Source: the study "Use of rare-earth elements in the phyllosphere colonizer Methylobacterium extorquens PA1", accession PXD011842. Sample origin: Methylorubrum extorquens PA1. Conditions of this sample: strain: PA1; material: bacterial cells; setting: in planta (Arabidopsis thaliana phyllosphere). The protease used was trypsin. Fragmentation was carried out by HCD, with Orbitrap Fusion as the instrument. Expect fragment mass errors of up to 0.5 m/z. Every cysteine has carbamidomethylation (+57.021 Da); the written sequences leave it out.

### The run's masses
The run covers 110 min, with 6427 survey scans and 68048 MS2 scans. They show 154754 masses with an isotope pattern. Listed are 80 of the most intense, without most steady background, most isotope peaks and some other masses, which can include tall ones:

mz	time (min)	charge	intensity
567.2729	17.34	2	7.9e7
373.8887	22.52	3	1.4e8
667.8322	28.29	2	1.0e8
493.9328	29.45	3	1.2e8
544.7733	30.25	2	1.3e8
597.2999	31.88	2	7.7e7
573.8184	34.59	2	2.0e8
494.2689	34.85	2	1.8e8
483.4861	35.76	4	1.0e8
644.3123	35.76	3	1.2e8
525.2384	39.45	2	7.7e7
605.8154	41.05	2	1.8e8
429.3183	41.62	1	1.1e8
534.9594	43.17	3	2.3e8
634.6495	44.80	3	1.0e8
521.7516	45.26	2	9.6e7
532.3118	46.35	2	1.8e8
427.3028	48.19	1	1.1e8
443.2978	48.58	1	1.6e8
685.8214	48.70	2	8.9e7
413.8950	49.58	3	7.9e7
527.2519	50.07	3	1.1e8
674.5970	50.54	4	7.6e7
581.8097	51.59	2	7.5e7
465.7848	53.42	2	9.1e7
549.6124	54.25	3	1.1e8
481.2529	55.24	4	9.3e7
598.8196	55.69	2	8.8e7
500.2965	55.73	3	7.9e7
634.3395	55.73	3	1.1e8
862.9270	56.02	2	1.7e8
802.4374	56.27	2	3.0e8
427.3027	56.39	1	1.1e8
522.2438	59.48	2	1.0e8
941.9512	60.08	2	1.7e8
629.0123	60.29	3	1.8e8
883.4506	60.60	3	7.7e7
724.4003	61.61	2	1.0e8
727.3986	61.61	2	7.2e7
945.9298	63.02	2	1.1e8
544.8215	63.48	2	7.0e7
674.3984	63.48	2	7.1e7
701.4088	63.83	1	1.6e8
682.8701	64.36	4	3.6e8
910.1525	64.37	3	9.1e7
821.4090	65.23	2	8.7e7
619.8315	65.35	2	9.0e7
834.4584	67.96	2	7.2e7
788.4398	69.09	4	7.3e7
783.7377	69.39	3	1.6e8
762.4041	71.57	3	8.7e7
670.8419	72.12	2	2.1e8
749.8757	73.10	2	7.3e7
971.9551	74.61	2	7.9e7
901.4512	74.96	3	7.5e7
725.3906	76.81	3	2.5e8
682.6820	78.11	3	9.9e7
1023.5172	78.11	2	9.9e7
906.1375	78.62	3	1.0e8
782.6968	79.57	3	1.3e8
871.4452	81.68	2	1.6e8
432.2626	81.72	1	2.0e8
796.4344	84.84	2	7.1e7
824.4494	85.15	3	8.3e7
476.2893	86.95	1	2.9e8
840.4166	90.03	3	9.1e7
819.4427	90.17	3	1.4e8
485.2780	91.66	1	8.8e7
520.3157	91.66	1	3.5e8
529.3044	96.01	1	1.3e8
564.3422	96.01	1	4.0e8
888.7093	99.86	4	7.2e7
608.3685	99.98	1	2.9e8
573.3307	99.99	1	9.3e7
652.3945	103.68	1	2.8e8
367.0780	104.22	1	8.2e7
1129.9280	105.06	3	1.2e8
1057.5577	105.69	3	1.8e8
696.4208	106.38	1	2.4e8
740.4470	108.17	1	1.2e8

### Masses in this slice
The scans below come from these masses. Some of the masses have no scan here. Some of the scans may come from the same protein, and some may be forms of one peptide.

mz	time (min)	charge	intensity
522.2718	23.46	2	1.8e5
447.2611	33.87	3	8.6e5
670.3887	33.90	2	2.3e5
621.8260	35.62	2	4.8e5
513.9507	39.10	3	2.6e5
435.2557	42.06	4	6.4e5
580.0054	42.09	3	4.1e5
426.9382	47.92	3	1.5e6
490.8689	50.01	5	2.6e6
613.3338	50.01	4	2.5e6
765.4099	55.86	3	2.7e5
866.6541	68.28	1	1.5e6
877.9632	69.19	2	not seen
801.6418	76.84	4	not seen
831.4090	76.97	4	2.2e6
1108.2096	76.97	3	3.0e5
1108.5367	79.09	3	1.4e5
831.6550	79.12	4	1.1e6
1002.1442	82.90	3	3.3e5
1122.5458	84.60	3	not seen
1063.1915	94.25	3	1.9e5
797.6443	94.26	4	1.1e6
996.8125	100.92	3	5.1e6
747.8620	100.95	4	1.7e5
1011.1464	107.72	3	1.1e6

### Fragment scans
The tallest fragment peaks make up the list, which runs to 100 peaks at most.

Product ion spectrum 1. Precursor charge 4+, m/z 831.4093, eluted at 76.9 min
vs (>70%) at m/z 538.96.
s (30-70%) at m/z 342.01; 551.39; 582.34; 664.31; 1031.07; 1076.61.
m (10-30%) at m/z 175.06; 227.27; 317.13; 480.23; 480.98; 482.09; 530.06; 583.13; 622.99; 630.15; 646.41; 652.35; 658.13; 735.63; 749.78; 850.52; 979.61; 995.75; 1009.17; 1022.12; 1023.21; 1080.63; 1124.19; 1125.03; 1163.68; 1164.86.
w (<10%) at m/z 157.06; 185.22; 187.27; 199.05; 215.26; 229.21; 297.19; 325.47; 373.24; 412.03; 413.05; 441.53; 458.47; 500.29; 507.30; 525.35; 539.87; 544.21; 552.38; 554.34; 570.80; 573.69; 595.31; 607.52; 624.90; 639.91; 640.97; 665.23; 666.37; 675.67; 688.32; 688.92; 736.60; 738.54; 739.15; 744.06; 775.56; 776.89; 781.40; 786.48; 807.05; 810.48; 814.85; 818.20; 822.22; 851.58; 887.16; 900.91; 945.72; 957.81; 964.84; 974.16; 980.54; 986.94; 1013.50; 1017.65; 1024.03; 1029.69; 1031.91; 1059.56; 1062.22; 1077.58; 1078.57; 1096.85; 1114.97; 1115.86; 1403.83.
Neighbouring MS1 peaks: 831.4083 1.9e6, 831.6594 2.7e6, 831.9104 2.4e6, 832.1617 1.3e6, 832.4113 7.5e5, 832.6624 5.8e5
Match: EGQDLDKDKLTMTLETNGAVSPEDALAYAAR
ID confidence: 0.99
Peak labels: {"y_1": 175.06, "b_2": 187.27, "y_2-NH3": 229.21, "b_3-H2O": 297.19, "y_3": 317.13, "y_4": 480.23, "b_5-H2O": 525.35, "y_10^2": 538.96, "y_5": 551.39, "y_5 13C": 552.38, "y_11^2": 582.34, "y_6-H2O": 646.41, "y_6": 664.31, "y_6 13C": 665.23, "y_7": 735.63, "y_7 13C": 736.60, "b_13^2": 738.54, "b_7": 786.48, "y_8": 850.52, "y_8 13C": 851.58, "y_9": 979.61, "y_9 13C": 980.54, "b_18^2": 995.75, "b_19-H2O^2": 1022.12, "b_9": 1029.69, "b_19^2": 1031.07, "y_10": 1076.61, "y_10 13C": 1077.58, "b_20^2": 1080.63, "b_21^2": 1124.19, "y_11": 1163.68, "y_11 13C": 1164.86}

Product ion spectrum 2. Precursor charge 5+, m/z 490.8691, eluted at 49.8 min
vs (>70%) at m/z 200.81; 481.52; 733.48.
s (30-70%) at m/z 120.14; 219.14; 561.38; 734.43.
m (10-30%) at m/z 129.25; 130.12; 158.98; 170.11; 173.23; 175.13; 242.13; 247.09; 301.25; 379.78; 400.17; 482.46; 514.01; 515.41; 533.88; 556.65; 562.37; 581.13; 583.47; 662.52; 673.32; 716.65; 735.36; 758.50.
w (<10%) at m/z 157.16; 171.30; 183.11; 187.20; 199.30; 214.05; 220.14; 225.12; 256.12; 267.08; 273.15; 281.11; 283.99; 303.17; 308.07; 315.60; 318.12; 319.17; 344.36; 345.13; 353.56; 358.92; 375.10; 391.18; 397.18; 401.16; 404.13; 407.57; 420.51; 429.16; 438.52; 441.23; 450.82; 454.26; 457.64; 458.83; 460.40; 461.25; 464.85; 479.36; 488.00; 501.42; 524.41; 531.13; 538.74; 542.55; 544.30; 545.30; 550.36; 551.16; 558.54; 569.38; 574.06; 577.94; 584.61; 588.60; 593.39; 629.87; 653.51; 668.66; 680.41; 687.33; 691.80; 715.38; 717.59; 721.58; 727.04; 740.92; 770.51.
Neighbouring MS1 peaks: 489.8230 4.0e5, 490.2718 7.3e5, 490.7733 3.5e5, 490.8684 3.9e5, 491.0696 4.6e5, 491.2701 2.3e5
Match: NWQELIKPNKLQVTAGDDPKR
ID confidence: 0.99
Peak labels: {"y_1-H2O": 157.16, "immonium W": 158.98, "y_1": 175.13, "y_3^2": 200.81, "b_2": 301.25, "y_2": 303.17, "y_7^2": 379.78, "y_3": 400.17, "b_3": 429.16, "y_13^3": 481.52, "y_14^3": 514.01, "y_4": 515.41, "y_15^3": 556.65, "y_6": 687.33, "y_7": 758.50}

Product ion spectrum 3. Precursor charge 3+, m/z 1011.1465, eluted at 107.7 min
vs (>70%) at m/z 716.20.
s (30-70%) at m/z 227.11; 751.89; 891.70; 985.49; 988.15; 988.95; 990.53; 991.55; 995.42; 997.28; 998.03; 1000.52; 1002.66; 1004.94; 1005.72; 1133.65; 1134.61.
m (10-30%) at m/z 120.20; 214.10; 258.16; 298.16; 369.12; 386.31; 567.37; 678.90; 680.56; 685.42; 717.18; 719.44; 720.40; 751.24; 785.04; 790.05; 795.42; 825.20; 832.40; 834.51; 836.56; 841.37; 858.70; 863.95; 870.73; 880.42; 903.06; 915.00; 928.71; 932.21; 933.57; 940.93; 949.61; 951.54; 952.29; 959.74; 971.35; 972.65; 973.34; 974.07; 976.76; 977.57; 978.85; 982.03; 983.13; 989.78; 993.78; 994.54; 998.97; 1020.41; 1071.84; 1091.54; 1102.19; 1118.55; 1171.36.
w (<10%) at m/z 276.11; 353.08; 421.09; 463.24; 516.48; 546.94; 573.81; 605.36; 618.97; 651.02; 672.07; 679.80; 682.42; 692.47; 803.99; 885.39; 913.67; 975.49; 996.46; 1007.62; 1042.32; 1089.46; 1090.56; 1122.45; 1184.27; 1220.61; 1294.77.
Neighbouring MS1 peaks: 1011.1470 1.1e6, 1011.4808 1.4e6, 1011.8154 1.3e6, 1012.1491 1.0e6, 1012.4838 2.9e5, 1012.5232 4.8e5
Match: (+43.01)-GLVEGKYDDLPEAAFYMVGTIEDAQEK
ID confidence: 0.85
Peak labels: {"immonium F": 120.20, "b_2": 214.10, "y_2": 276.11, "y_3-H2O": 386.31, "b_10^2": 567.37, "b_12^2": 680.56, "b_13^2": 716.20, "y_6": 719.44, "y_6 13C": 720.40, "b_15^2": 825.20, "y_7": 832.40, "y_8": 933.57, "y_9": 990.53, "b_9": 1020.41, "y_10": 1089.46, "b_10": 1133.65, "y_11": 1220.61}

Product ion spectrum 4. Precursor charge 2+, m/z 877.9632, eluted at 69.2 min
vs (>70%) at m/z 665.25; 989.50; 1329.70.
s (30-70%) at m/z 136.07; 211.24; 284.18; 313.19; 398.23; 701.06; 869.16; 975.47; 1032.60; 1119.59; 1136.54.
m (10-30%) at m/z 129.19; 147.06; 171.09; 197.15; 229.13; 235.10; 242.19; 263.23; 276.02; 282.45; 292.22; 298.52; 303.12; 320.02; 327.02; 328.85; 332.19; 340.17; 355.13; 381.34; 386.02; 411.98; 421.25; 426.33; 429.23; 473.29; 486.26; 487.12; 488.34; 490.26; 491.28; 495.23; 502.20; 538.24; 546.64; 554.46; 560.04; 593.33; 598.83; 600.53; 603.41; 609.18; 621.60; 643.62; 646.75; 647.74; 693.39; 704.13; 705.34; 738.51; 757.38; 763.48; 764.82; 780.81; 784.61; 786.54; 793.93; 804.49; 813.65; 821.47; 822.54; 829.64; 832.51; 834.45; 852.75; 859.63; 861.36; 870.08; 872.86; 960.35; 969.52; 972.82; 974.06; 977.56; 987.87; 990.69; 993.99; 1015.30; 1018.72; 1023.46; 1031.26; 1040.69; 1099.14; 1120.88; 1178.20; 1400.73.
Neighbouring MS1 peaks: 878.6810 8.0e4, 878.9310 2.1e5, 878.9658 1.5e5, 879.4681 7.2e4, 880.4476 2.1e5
Match: IGLAAPLSGPDAGFGQGAR
ID confidence: 0.99
Peak labels: {"b_2": 171.09, "b_3": 284.18, "y_3": 303.12, "a_5": 398.23, "b_5": 426.33, "y_5": 488.34, "y_14^2": 665.25, "y_15^2": 701.06, "y_8": 763.48, "y_18^2": 821.47, "b_10-H2O": 859.63, "precursor-H2O^2": 869.16, "y_10": 975.47, "y_11": 1032.60, "y_12": 1119.59, "y_14": 1329.70, "y_15": 1400.73}

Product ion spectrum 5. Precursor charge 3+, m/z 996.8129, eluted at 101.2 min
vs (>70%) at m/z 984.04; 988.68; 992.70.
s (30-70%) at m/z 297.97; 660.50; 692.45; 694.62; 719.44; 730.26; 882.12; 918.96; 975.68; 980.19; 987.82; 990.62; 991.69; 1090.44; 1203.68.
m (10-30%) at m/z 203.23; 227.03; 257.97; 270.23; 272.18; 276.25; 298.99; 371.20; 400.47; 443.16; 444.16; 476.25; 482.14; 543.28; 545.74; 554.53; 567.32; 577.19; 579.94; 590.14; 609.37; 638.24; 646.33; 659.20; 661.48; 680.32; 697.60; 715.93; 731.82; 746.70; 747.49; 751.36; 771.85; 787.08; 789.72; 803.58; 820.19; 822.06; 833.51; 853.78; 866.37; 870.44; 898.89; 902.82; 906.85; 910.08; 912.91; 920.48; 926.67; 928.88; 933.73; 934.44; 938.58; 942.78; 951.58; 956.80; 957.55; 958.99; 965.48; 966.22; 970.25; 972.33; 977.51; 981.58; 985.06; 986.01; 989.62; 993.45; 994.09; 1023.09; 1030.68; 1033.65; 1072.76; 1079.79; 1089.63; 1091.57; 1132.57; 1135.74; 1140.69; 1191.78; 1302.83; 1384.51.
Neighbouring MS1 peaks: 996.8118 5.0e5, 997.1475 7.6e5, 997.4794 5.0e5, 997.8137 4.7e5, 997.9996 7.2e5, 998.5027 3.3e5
Against scan 3, the neutral mass is about 43.00 Da lighter. Shared peaks include scan 3's y_2, y_6, y_8, y_9 and y_10. Shifted by that mass, divided by the ion's charge: that scan's b_9 to 977.51, b_10 to 1090.44, b_12^2 to 659.20, b_13^2 to 694.62, b_15^2 to 803.58.
Match: GLVEGKYDDLPEAAFYMVGTIEDAQEK
ID confidence: 0.99
Peak labels: {"b_3": 270.23, "y_2": 276.25, "b_12^2": 659.20, "y_12^2": 692.45, "b_13^2": 694.62, "y_6": 719.44, "b_14^2": 730.26, "b_7": 747.49, "b_15^2": 803.58, "y_8": 933.73, "b_9": 977.51, "y_9": 990.62, "y_10": 1089.63, "b_10": 1090.44, "b_10 13C": 1091.57, "b_21^2": 1135.74}

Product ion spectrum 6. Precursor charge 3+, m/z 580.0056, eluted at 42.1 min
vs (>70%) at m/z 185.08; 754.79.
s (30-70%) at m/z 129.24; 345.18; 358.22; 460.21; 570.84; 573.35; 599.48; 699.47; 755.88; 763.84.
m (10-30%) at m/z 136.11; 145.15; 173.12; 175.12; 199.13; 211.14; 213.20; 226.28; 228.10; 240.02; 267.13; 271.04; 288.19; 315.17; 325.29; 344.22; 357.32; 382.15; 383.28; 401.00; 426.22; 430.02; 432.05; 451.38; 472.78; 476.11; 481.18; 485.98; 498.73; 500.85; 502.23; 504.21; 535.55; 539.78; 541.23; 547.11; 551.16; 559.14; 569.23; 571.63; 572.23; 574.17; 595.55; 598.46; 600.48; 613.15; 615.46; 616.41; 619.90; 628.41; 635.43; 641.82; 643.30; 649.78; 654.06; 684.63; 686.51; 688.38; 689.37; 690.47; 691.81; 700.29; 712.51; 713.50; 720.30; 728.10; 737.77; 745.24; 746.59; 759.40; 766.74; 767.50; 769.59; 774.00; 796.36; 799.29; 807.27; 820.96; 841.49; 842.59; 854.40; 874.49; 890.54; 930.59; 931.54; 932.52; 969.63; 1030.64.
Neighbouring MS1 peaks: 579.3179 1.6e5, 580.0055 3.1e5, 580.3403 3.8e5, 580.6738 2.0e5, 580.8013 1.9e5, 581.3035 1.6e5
Match: VIQKNWQELIKPNK
ID confidence: 0.99
Peak labels: {"y_1-H2O": 129.24, "a_2": 185.08, "b_2": 213.20, "y_3": 358.22, "y_5": 599.48, "y_5 13C": 600.48, "y_10^2": 635.43, "y_11^2": 699.47, "y_6": 712.51, "y_12^2": 763.84, "y_7": 841.49, "y_7 13C": 842.59, "y_8": 969.63}

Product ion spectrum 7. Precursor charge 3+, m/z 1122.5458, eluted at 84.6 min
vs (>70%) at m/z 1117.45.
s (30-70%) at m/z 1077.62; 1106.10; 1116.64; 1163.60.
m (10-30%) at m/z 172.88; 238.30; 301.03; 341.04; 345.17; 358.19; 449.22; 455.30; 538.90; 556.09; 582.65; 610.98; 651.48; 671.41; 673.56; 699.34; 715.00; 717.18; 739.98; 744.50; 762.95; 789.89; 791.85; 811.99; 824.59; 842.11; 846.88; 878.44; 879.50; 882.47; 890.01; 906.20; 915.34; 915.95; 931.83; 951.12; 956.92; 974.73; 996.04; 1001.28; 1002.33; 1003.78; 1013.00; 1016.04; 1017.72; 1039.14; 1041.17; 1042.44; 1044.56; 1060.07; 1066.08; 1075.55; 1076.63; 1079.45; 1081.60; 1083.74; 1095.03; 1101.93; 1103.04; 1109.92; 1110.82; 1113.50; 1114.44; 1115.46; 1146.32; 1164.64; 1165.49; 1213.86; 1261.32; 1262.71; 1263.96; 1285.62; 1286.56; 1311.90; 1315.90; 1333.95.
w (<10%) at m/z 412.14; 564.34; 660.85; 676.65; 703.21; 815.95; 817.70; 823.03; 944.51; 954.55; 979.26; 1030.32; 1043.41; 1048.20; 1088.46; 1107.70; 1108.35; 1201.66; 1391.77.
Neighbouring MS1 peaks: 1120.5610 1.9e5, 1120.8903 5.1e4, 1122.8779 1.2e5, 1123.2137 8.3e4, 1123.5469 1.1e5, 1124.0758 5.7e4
Match: (+43.01)-EGQDLDKDKLTMTLETNGAVSPEDALAYAAR
ID confidence: 0.30
Peak labels: {"b_3": 358.19, "b_16^2": 931.83, "b_8": 944.51, "y_10": 1076.63, "precursor-H2O^3": 1116.64, "y_11": 1163.60, "y_11 13C": 1164.64, "y_12": 1262.71}

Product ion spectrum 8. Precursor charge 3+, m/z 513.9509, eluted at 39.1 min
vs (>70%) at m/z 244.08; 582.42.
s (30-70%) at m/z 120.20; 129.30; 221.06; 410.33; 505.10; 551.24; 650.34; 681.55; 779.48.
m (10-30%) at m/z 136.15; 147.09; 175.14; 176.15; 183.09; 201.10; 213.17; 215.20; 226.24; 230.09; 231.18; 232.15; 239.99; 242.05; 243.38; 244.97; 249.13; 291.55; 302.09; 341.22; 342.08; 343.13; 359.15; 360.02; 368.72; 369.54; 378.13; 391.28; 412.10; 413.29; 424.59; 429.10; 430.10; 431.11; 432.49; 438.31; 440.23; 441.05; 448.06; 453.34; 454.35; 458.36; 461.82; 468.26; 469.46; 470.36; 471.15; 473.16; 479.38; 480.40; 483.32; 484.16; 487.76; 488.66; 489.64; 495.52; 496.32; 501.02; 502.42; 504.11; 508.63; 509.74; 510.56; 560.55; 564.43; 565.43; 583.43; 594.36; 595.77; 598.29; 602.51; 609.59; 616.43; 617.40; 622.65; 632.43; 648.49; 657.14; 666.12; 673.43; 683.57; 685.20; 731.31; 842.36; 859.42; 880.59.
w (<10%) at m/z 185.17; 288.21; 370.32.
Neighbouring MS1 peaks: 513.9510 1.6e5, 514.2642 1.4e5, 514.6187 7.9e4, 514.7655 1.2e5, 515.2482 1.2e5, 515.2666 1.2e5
Match: KLQLVVQDDAADPK
ID confidence: 0.99
Peak labels: {"y_1": 147.09, "y_2": 244.08, "y_3-H2O or b_6^2": 341.22, "y_3": 359.15, "b_4": 483.32, "b_4 13C": 484.16, "b_5": 582.42, "b_5 13C": 583.43, "y_6": 616.43, "b_6": 681.55, "y_7": 731.31, "y_8": 859.42}

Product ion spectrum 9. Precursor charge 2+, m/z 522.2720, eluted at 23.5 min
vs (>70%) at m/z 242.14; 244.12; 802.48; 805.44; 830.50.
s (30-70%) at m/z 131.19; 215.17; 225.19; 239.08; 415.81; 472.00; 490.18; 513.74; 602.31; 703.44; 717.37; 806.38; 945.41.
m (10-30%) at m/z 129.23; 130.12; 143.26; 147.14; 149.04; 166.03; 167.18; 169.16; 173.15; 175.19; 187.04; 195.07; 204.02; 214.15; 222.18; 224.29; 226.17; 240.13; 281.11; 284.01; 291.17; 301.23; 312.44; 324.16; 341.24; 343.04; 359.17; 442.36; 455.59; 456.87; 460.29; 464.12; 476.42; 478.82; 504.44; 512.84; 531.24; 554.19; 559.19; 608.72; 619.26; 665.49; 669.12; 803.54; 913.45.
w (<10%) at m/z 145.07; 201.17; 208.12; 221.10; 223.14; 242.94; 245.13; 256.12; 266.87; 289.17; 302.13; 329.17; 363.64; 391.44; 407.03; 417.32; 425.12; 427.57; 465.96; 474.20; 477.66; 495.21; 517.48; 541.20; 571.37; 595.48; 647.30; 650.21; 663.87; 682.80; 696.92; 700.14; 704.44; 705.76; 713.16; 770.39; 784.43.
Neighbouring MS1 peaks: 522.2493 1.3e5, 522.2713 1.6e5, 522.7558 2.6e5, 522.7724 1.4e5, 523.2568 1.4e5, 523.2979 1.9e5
Match: LQVTAGDDPK
ID confidence: 0.99
Peak labels: {"y_1-H2O": 129.23, "y_1": 147.14, "a_2": 214.15, "b_2-H2O": 224.29, "b_2-NH3": 225.19, "b_2": 242.14, "y_2": 244.12, "b_3-NH3": 324.16, "b_3": 341.24, "y_3": 359.17, "b_4-NH3": 425.12, "b_4": 442.36, "y_9^2": 465.96, "y_4": 474.20, "b_5-H2O": 495.21, "precursor-H2O^2": 513.74, "y_5": 531.24, "y_6": 602.31, "y_7": 703.44, "y_7 13C": 704.44, "y_8-H2O": 784.43, "y_8": 802.48, "y_8 13C": 803.54}

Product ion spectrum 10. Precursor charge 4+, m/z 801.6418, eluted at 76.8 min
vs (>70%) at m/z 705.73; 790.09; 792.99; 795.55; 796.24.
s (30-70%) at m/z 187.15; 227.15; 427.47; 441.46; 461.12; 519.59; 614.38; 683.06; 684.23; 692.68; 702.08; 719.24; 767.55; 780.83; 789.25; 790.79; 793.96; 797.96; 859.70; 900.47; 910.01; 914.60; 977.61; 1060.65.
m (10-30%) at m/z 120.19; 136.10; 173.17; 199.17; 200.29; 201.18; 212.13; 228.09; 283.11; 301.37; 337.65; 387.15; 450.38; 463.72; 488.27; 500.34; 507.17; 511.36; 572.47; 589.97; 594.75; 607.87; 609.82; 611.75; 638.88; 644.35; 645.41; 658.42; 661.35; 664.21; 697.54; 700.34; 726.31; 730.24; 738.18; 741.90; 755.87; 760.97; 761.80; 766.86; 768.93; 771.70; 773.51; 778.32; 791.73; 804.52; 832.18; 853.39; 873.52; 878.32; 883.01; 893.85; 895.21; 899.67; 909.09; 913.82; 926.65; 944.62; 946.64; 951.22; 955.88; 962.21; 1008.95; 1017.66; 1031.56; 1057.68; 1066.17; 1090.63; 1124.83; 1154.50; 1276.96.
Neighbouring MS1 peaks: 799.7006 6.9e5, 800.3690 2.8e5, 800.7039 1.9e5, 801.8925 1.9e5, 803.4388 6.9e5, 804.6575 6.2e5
Match: GLVEGKYDDLPEAAFYM(+15.99)VGTIEDAQEKAK
ID confidence: 0.90
Peak labels: {"immonium F": 120.19, "immonium Y": 136.10, "y_19^3": 705.73, "b_14^2 or b_7-NH3": 730.24, "y_7": 789.25, "y_15^2": 873.52, "y_16^2": 909.09, "y_17^2": 944.62, "b_9": 977.61, "y_18^2": 1008.95, "y_9": 1031.56, "y_19^2": 1057.68, "b_10": 1090.63}

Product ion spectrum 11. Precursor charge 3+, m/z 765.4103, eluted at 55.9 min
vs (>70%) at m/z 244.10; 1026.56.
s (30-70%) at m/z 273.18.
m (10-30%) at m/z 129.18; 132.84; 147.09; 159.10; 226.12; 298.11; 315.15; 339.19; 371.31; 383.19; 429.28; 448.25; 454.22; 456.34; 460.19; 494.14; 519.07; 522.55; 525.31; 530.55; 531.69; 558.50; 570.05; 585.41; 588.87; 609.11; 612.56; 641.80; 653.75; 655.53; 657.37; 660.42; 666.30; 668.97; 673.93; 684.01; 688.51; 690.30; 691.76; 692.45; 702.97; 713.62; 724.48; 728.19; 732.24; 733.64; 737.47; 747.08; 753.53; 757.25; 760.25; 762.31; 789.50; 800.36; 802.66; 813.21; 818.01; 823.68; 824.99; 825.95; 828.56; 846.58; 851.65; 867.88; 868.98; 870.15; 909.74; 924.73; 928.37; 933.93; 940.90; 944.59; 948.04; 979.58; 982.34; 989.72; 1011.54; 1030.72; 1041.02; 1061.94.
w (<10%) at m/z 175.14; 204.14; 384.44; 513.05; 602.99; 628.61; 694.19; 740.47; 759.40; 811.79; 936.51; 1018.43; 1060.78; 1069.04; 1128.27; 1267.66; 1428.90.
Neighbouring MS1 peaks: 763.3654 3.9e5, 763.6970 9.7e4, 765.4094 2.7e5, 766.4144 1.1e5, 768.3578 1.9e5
Against scan 2, this peptide measures about 156.10 Da lighter. The peaks in common include scan 2's b_3. Moved by the same mass: that scan's y_2 to 147.09 (y_1 here), y_3 to 244.10 (y_2 here).
Match: NWQELIKPNKLQVTAGDDPK
ID confidence: 0.95
Peak labels: {"y_1": 147.09, "immonium W": 159.10, "y_2": 244.10, "a_2": 273.18, "b_3": 429.28, "y_10^2": 522.55, "b_12^2 or y_14-H2O^2": 747.08, "y_16^2": 868.98}

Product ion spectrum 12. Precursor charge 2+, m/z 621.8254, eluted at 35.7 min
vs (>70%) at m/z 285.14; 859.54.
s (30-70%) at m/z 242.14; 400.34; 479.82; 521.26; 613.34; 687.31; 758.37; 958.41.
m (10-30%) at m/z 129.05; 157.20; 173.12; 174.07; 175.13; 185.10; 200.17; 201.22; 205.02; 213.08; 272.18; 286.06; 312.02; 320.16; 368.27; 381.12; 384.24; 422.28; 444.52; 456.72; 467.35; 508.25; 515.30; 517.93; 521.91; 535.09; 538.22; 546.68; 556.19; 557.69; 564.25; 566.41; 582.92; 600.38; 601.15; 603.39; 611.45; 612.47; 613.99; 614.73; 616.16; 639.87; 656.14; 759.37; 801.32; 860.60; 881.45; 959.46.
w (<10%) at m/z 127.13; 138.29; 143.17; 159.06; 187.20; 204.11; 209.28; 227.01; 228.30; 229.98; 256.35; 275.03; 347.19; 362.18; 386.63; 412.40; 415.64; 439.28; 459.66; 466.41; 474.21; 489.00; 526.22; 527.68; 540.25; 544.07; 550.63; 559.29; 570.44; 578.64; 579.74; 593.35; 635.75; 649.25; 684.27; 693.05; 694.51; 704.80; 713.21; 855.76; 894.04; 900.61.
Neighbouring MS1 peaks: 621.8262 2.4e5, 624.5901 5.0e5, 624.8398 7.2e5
Against scan 2, this peptide measures about 1207.67 Da lighter. The peaks in common include scan 2's y_1, y_3, y_4, y_6 and y_7.
Match: (+43.01)-LQVTAGDDPKR
ID confidence: 0.90
Peak labels: {"a_1": 129.05, "b_1": 157.20, "y_1": 175.13, "b_2": 285.14, "b_3": 384.24, "y_3": 400.34, "b_4-H2O": 467.35, "y_9^2": 479.82, "y_4": 515.30, "y_10^2": 544.07, "y_6": 687.31, "y_7": 758.37, "y_7 13C": 759.37, "y_8": 859.54, "y_8 13C": 860.60, "y_9": 958.41, "y_9 13C": 959.46}

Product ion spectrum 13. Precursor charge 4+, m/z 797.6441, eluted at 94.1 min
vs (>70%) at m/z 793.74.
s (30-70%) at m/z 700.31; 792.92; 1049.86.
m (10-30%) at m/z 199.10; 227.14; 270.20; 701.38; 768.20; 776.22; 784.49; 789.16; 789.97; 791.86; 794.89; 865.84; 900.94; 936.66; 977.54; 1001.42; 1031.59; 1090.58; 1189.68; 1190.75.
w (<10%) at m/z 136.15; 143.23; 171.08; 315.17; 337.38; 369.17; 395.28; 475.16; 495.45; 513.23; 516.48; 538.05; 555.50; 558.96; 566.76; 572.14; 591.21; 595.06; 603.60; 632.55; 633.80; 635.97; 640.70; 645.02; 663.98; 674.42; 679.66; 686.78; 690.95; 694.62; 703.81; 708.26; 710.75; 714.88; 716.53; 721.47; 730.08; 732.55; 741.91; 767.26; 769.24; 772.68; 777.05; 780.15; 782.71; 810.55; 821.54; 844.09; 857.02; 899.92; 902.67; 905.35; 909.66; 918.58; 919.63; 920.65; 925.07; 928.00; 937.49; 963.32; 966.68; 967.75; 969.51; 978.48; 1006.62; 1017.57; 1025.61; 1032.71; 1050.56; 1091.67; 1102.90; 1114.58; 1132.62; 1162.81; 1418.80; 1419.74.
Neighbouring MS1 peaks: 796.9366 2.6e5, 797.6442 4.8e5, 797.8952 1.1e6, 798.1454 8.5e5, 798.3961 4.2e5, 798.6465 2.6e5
Against scan 10, the neutral mass is about 15.99 Da lighter. Shared peaks include scan 10's b_9, b_10 and y_9. Shifted by that mass, divided by the ion's charge: scan 10's y_15^2 to 865.84, y_16^2 to 900.94, y_17^2 to 936.66, y_18^2 to 1001.42, y_19^2 to 1049.86.
Match: GLVEGKYDDLPEAAFYMVGTIEDAQEKAK
ID confidence: 0.99
Peak labels: {"immonium Y": 136.15, "a_2": 143.23, "b_2": 171.08, "b_3": 270.20, "y_7^2": 395.28, "y_12^2": 645.02, "y_6": 674.42, "y_19^3": 700.31, "b_14^2": 730.08, "y_21^3": 776.22, "y_14^2": 791.86, "precursor-H2O^4": 792.92, "y_15^2": 865.84, "y_16^2": 900.94, "y_8": 918.58, "y_17^2": 936.66, "b_9": 977.54, "b_9 13C": 978.48, "y_18^2": 1001.42, "y_9": 1031.59, "y_9 13C": 1032.71, "y_19^2": 1049.86, "b_10": 1090.58, "b_10 13C": 1091.67, "y_10-H2O": 1114.58, "y_10": 1132.62, "y_11": 1189.68, "y_11 13C": 1190.75}

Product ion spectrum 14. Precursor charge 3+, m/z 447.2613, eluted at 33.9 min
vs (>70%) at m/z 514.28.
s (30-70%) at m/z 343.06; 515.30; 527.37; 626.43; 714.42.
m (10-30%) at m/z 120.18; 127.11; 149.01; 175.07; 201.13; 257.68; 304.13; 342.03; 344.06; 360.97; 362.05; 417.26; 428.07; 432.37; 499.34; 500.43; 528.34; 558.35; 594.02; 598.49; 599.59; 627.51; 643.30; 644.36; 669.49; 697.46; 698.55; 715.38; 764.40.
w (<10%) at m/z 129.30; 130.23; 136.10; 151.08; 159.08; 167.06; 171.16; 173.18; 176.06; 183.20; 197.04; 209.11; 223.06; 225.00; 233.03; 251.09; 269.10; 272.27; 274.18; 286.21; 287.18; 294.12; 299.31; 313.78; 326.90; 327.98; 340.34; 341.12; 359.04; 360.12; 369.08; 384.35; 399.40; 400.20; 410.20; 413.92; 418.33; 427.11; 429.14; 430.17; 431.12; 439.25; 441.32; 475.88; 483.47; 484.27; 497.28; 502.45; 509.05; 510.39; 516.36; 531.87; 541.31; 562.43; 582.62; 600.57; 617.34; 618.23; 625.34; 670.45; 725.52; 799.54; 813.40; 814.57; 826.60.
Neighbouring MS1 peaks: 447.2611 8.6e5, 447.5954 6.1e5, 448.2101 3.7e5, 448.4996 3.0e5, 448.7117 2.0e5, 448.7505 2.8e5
Match: RVATVVAEPLER
ID confidence: 0.99
Peak labels: {"y_1": 175.07, "y_3^2": 209.11, "y_4^2": 257.68, "y_2-H2O": 286.21, "y_2": 304.13, "b_7-H2O^2": 340.34, "y_3": 417.26, "y_3 13C": 418.33, "y_4-NH3": 497.28, "y_4": 514.28, "y_4 13C": 515.30, "b_5": 527.37, "b_5 13C": 528.34, "y_5-H2O": 625.34, "b_6": 626.43, "b_6 13C": 627.51, "y_5": 643.30, "b_7": 697.46, "y_6": 714.42, "y_6 13C": 715.38, "y_7": 813.40}

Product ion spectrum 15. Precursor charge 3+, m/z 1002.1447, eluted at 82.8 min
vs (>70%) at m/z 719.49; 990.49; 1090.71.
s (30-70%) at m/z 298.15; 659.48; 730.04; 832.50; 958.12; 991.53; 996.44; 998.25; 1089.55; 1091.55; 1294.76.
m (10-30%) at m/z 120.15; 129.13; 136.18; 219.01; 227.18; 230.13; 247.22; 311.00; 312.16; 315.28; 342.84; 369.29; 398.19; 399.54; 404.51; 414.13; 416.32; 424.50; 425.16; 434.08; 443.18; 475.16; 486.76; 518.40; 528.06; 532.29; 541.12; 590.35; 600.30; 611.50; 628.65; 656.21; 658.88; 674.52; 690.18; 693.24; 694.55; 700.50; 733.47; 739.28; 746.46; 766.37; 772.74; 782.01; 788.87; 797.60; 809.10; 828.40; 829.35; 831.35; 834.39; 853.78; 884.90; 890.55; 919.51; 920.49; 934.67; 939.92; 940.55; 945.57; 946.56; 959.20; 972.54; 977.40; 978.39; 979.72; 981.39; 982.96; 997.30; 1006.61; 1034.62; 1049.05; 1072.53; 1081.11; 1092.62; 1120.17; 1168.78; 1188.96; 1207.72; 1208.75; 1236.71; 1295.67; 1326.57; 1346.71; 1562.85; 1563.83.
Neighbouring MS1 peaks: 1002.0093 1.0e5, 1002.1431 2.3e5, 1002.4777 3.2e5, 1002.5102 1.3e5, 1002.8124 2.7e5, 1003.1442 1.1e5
Against scan 5, the neutral mass is about 16.00 Da heavier. Shared peaks include scan 5's b_10, b_13^2, b_14^2, y_6, y_9 and y_10. Shifted by that mass, divided by the ion's charge: scan 5's y_12^2 to 700.50.
Match: GLVEGKYDDLPEAAFYM(+15.99)VGTIEDAQEK
ID confidence: 0.99
Peak labels: {"immonium F": 120.15, "y_1-H2O": 129.13, "immonium Y": 136.18, "y_3": 404.51, "y_5": 590.35, "b_13^2": 694.55, "y_12^2": 700.50, "y_6": 719.49, "b_14^2": 730.04, "y_7": 832.50, "b_16^2": 884.90, "y_17^2": 958.12, "y_9-H2O": 972.54, "b_9 or y_26-H2O^3": 977.40, "y_9": 990.49, "y_9 13C": 991.53, "precursor-H2O^3": 996.44, "y_10": 1089.55, "b_10": 1090.71, "b_10 13C": 1091.55, "y_11": 1236.71, "y_23-H2O^2": 1294.76}

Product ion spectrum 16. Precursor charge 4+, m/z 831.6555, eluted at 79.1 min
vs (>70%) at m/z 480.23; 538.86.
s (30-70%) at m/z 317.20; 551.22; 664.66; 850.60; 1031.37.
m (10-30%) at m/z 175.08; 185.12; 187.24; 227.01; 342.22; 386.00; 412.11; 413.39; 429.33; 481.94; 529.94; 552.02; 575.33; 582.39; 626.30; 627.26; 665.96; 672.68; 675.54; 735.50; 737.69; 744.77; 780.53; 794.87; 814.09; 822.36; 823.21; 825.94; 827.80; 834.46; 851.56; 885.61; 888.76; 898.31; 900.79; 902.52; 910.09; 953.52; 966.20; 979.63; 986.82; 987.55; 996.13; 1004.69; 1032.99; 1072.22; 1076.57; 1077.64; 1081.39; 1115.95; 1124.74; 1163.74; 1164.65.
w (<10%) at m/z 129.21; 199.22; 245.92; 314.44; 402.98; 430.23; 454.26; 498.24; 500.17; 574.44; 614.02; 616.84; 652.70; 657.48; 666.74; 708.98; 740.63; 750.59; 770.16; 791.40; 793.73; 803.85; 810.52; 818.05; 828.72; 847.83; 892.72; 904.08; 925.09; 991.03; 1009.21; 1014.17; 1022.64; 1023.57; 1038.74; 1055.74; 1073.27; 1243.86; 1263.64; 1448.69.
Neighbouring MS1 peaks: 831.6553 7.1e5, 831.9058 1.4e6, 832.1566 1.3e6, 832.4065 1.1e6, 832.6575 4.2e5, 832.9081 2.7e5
Compared with scan 1, the neutral mass is about 0.98 Da heavier. The peaks in common include scan 1's y_5, y_7, y_8, y_9, y_10, y_10^2, y_11 and y_11^2.
Match: EGQDLDKDKLTMTLETN(+0.98)GAVSPEDALAYAAR
ID confidence: 0.90
Peak labels: {"y_1": 175.08, "b_2": 187.24, "y_3": 317.20, "b_4-H2O": 412.11, "y_4": 480.23, "y_10^2": 538.86, "y_5": 551.22, "y_11^2": 582.39, "b_18^3 or y_6": 664.66, "y_7": 735.50, "b_14^2 or y_16-H2O^2": 794.87, "y_16^2": 803.85, "y_8": 850.60, "y_8 13C": 851.56, "b_16^2": 910.09, "y_18^2": 925.09, "y_9": 979.63, "b_18^2": 996.13, "b_19-H2O^2": 1022.64, "b_19^2": 1031.37, "b_20-H2O^2": 1072.22, "y_10": 1076.57, "y_10 13C": 1077.64, "b_20^2": 1081.39, "b_21^2": 1124.74, "y_11": 1163.74}

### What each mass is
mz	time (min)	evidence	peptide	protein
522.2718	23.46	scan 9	LQVTAGDDPK	rpoA
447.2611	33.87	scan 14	RVATVVAEPLER	rpoA
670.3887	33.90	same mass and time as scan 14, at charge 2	RVATVVAEPLER	rpoA
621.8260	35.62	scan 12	(+43.01)-LQVTAGDDPKR	rpoA
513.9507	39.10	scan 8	KLQLVVQDDAADPK	Branched-chain amino acid ABC transporter substrate-binding protein (A0AAX3WKA1)
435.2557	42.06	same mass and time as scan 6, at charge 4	VIQKNWQELIKPNK	rpoA
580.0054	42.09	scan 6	VIQKNWQELIKPNK	rpoA
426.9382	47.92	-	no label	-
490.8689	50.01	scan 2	NWQELIKPNKLQVTAGDDPKR	rpoA
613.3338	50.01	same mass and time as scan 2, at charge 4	NWQELIKPNKLQVTAGDDPKR	rpoA
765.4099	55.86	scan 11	NWQELIKPNKLQVTAGDDPK	rpoA
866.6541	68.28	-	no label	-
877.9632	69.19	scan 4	IGLAAPLSGPDAGFGQGAR	Branched-chain amino acid ABC transporter substrate-binding protein (A0AAX3WKA1)
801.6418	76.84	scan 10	GLVEGKYDDLPEAAFYM(+15.99)VGTIEDAQEKAK	atpD
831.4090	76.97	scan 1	EGQDLDKDKLTMTLETNGAVSPEDALAYAAR	a variant or close relative of rpoA
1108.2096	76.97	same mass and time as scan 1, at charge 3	EGQDLDKDKLTMTLETNGAVSPEDALAYAAR	a variant or close relative of rpoA
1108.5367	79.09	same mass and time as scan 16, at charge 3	EGQDLDKDKLTMTLETN(+0.98)GAVSPEDALAYAAR	a variant or close relative of rpoA
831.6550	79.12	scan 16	EGQDLDKDKLTMTLETN(+0.98)GAVSPEDALAYAAR	a variant or close relative of rpoA
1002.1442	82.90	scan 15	GLVEGKYDDLPEAAFYM(+15.99)VGTIEDAQEK	atpD
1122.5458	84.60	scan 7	(+43.01)-EGQDLDKDKLTMTLETNGAVSPEDALAYAAR (only a guess)	a variant or close relative of rpoA, if the peptide is right
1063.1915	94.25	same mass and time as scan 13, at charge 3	GLVEGKYDDLPEAAFYMVGTIEDAQEKAK	atpD
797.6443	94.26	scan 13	GLVEGKYDDLPEAAFYMVGTIEDAQEKAK	atpD
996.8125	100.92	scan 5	GLVEGKYDDLPEAAFYMVGTIEDAQEK	atpD
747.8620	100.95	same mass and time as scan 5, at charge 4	GLVEGKYDDLPEAAFYMVGTIEDAQEK	atpD
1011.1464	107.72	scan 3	(+43.01)-GLVEGKYDDLPEAAFYMVGTIEDAQEK	atpD

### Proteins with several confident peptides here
- Scans 1, 2, 6, 9, 11, 12, 14 and 16: 7 peptides of DNA-directed RNA polymerase subunit alpha (rpoA, B7L0S5, Methylorubrum extorquens) or of its close relatives. Scan 7 may belong here too.
- Scans 3, 5, 10, 13 and 15: 2 peptides of ATP synthase subunit beta (atpD, A0A1S1P256, Methylorubrum extorquens). These scans cover residues 452-480 of its 485 residues.
- Scans 4 and 8: 2 peptides of Branched-chain amino acid ABC transporter substrate-binding protein (KEC54_06025, A0AAX3WKA1, Methylorubrum extorquens). These scans cover residues 27-45 and 65-78 of its 370 residues.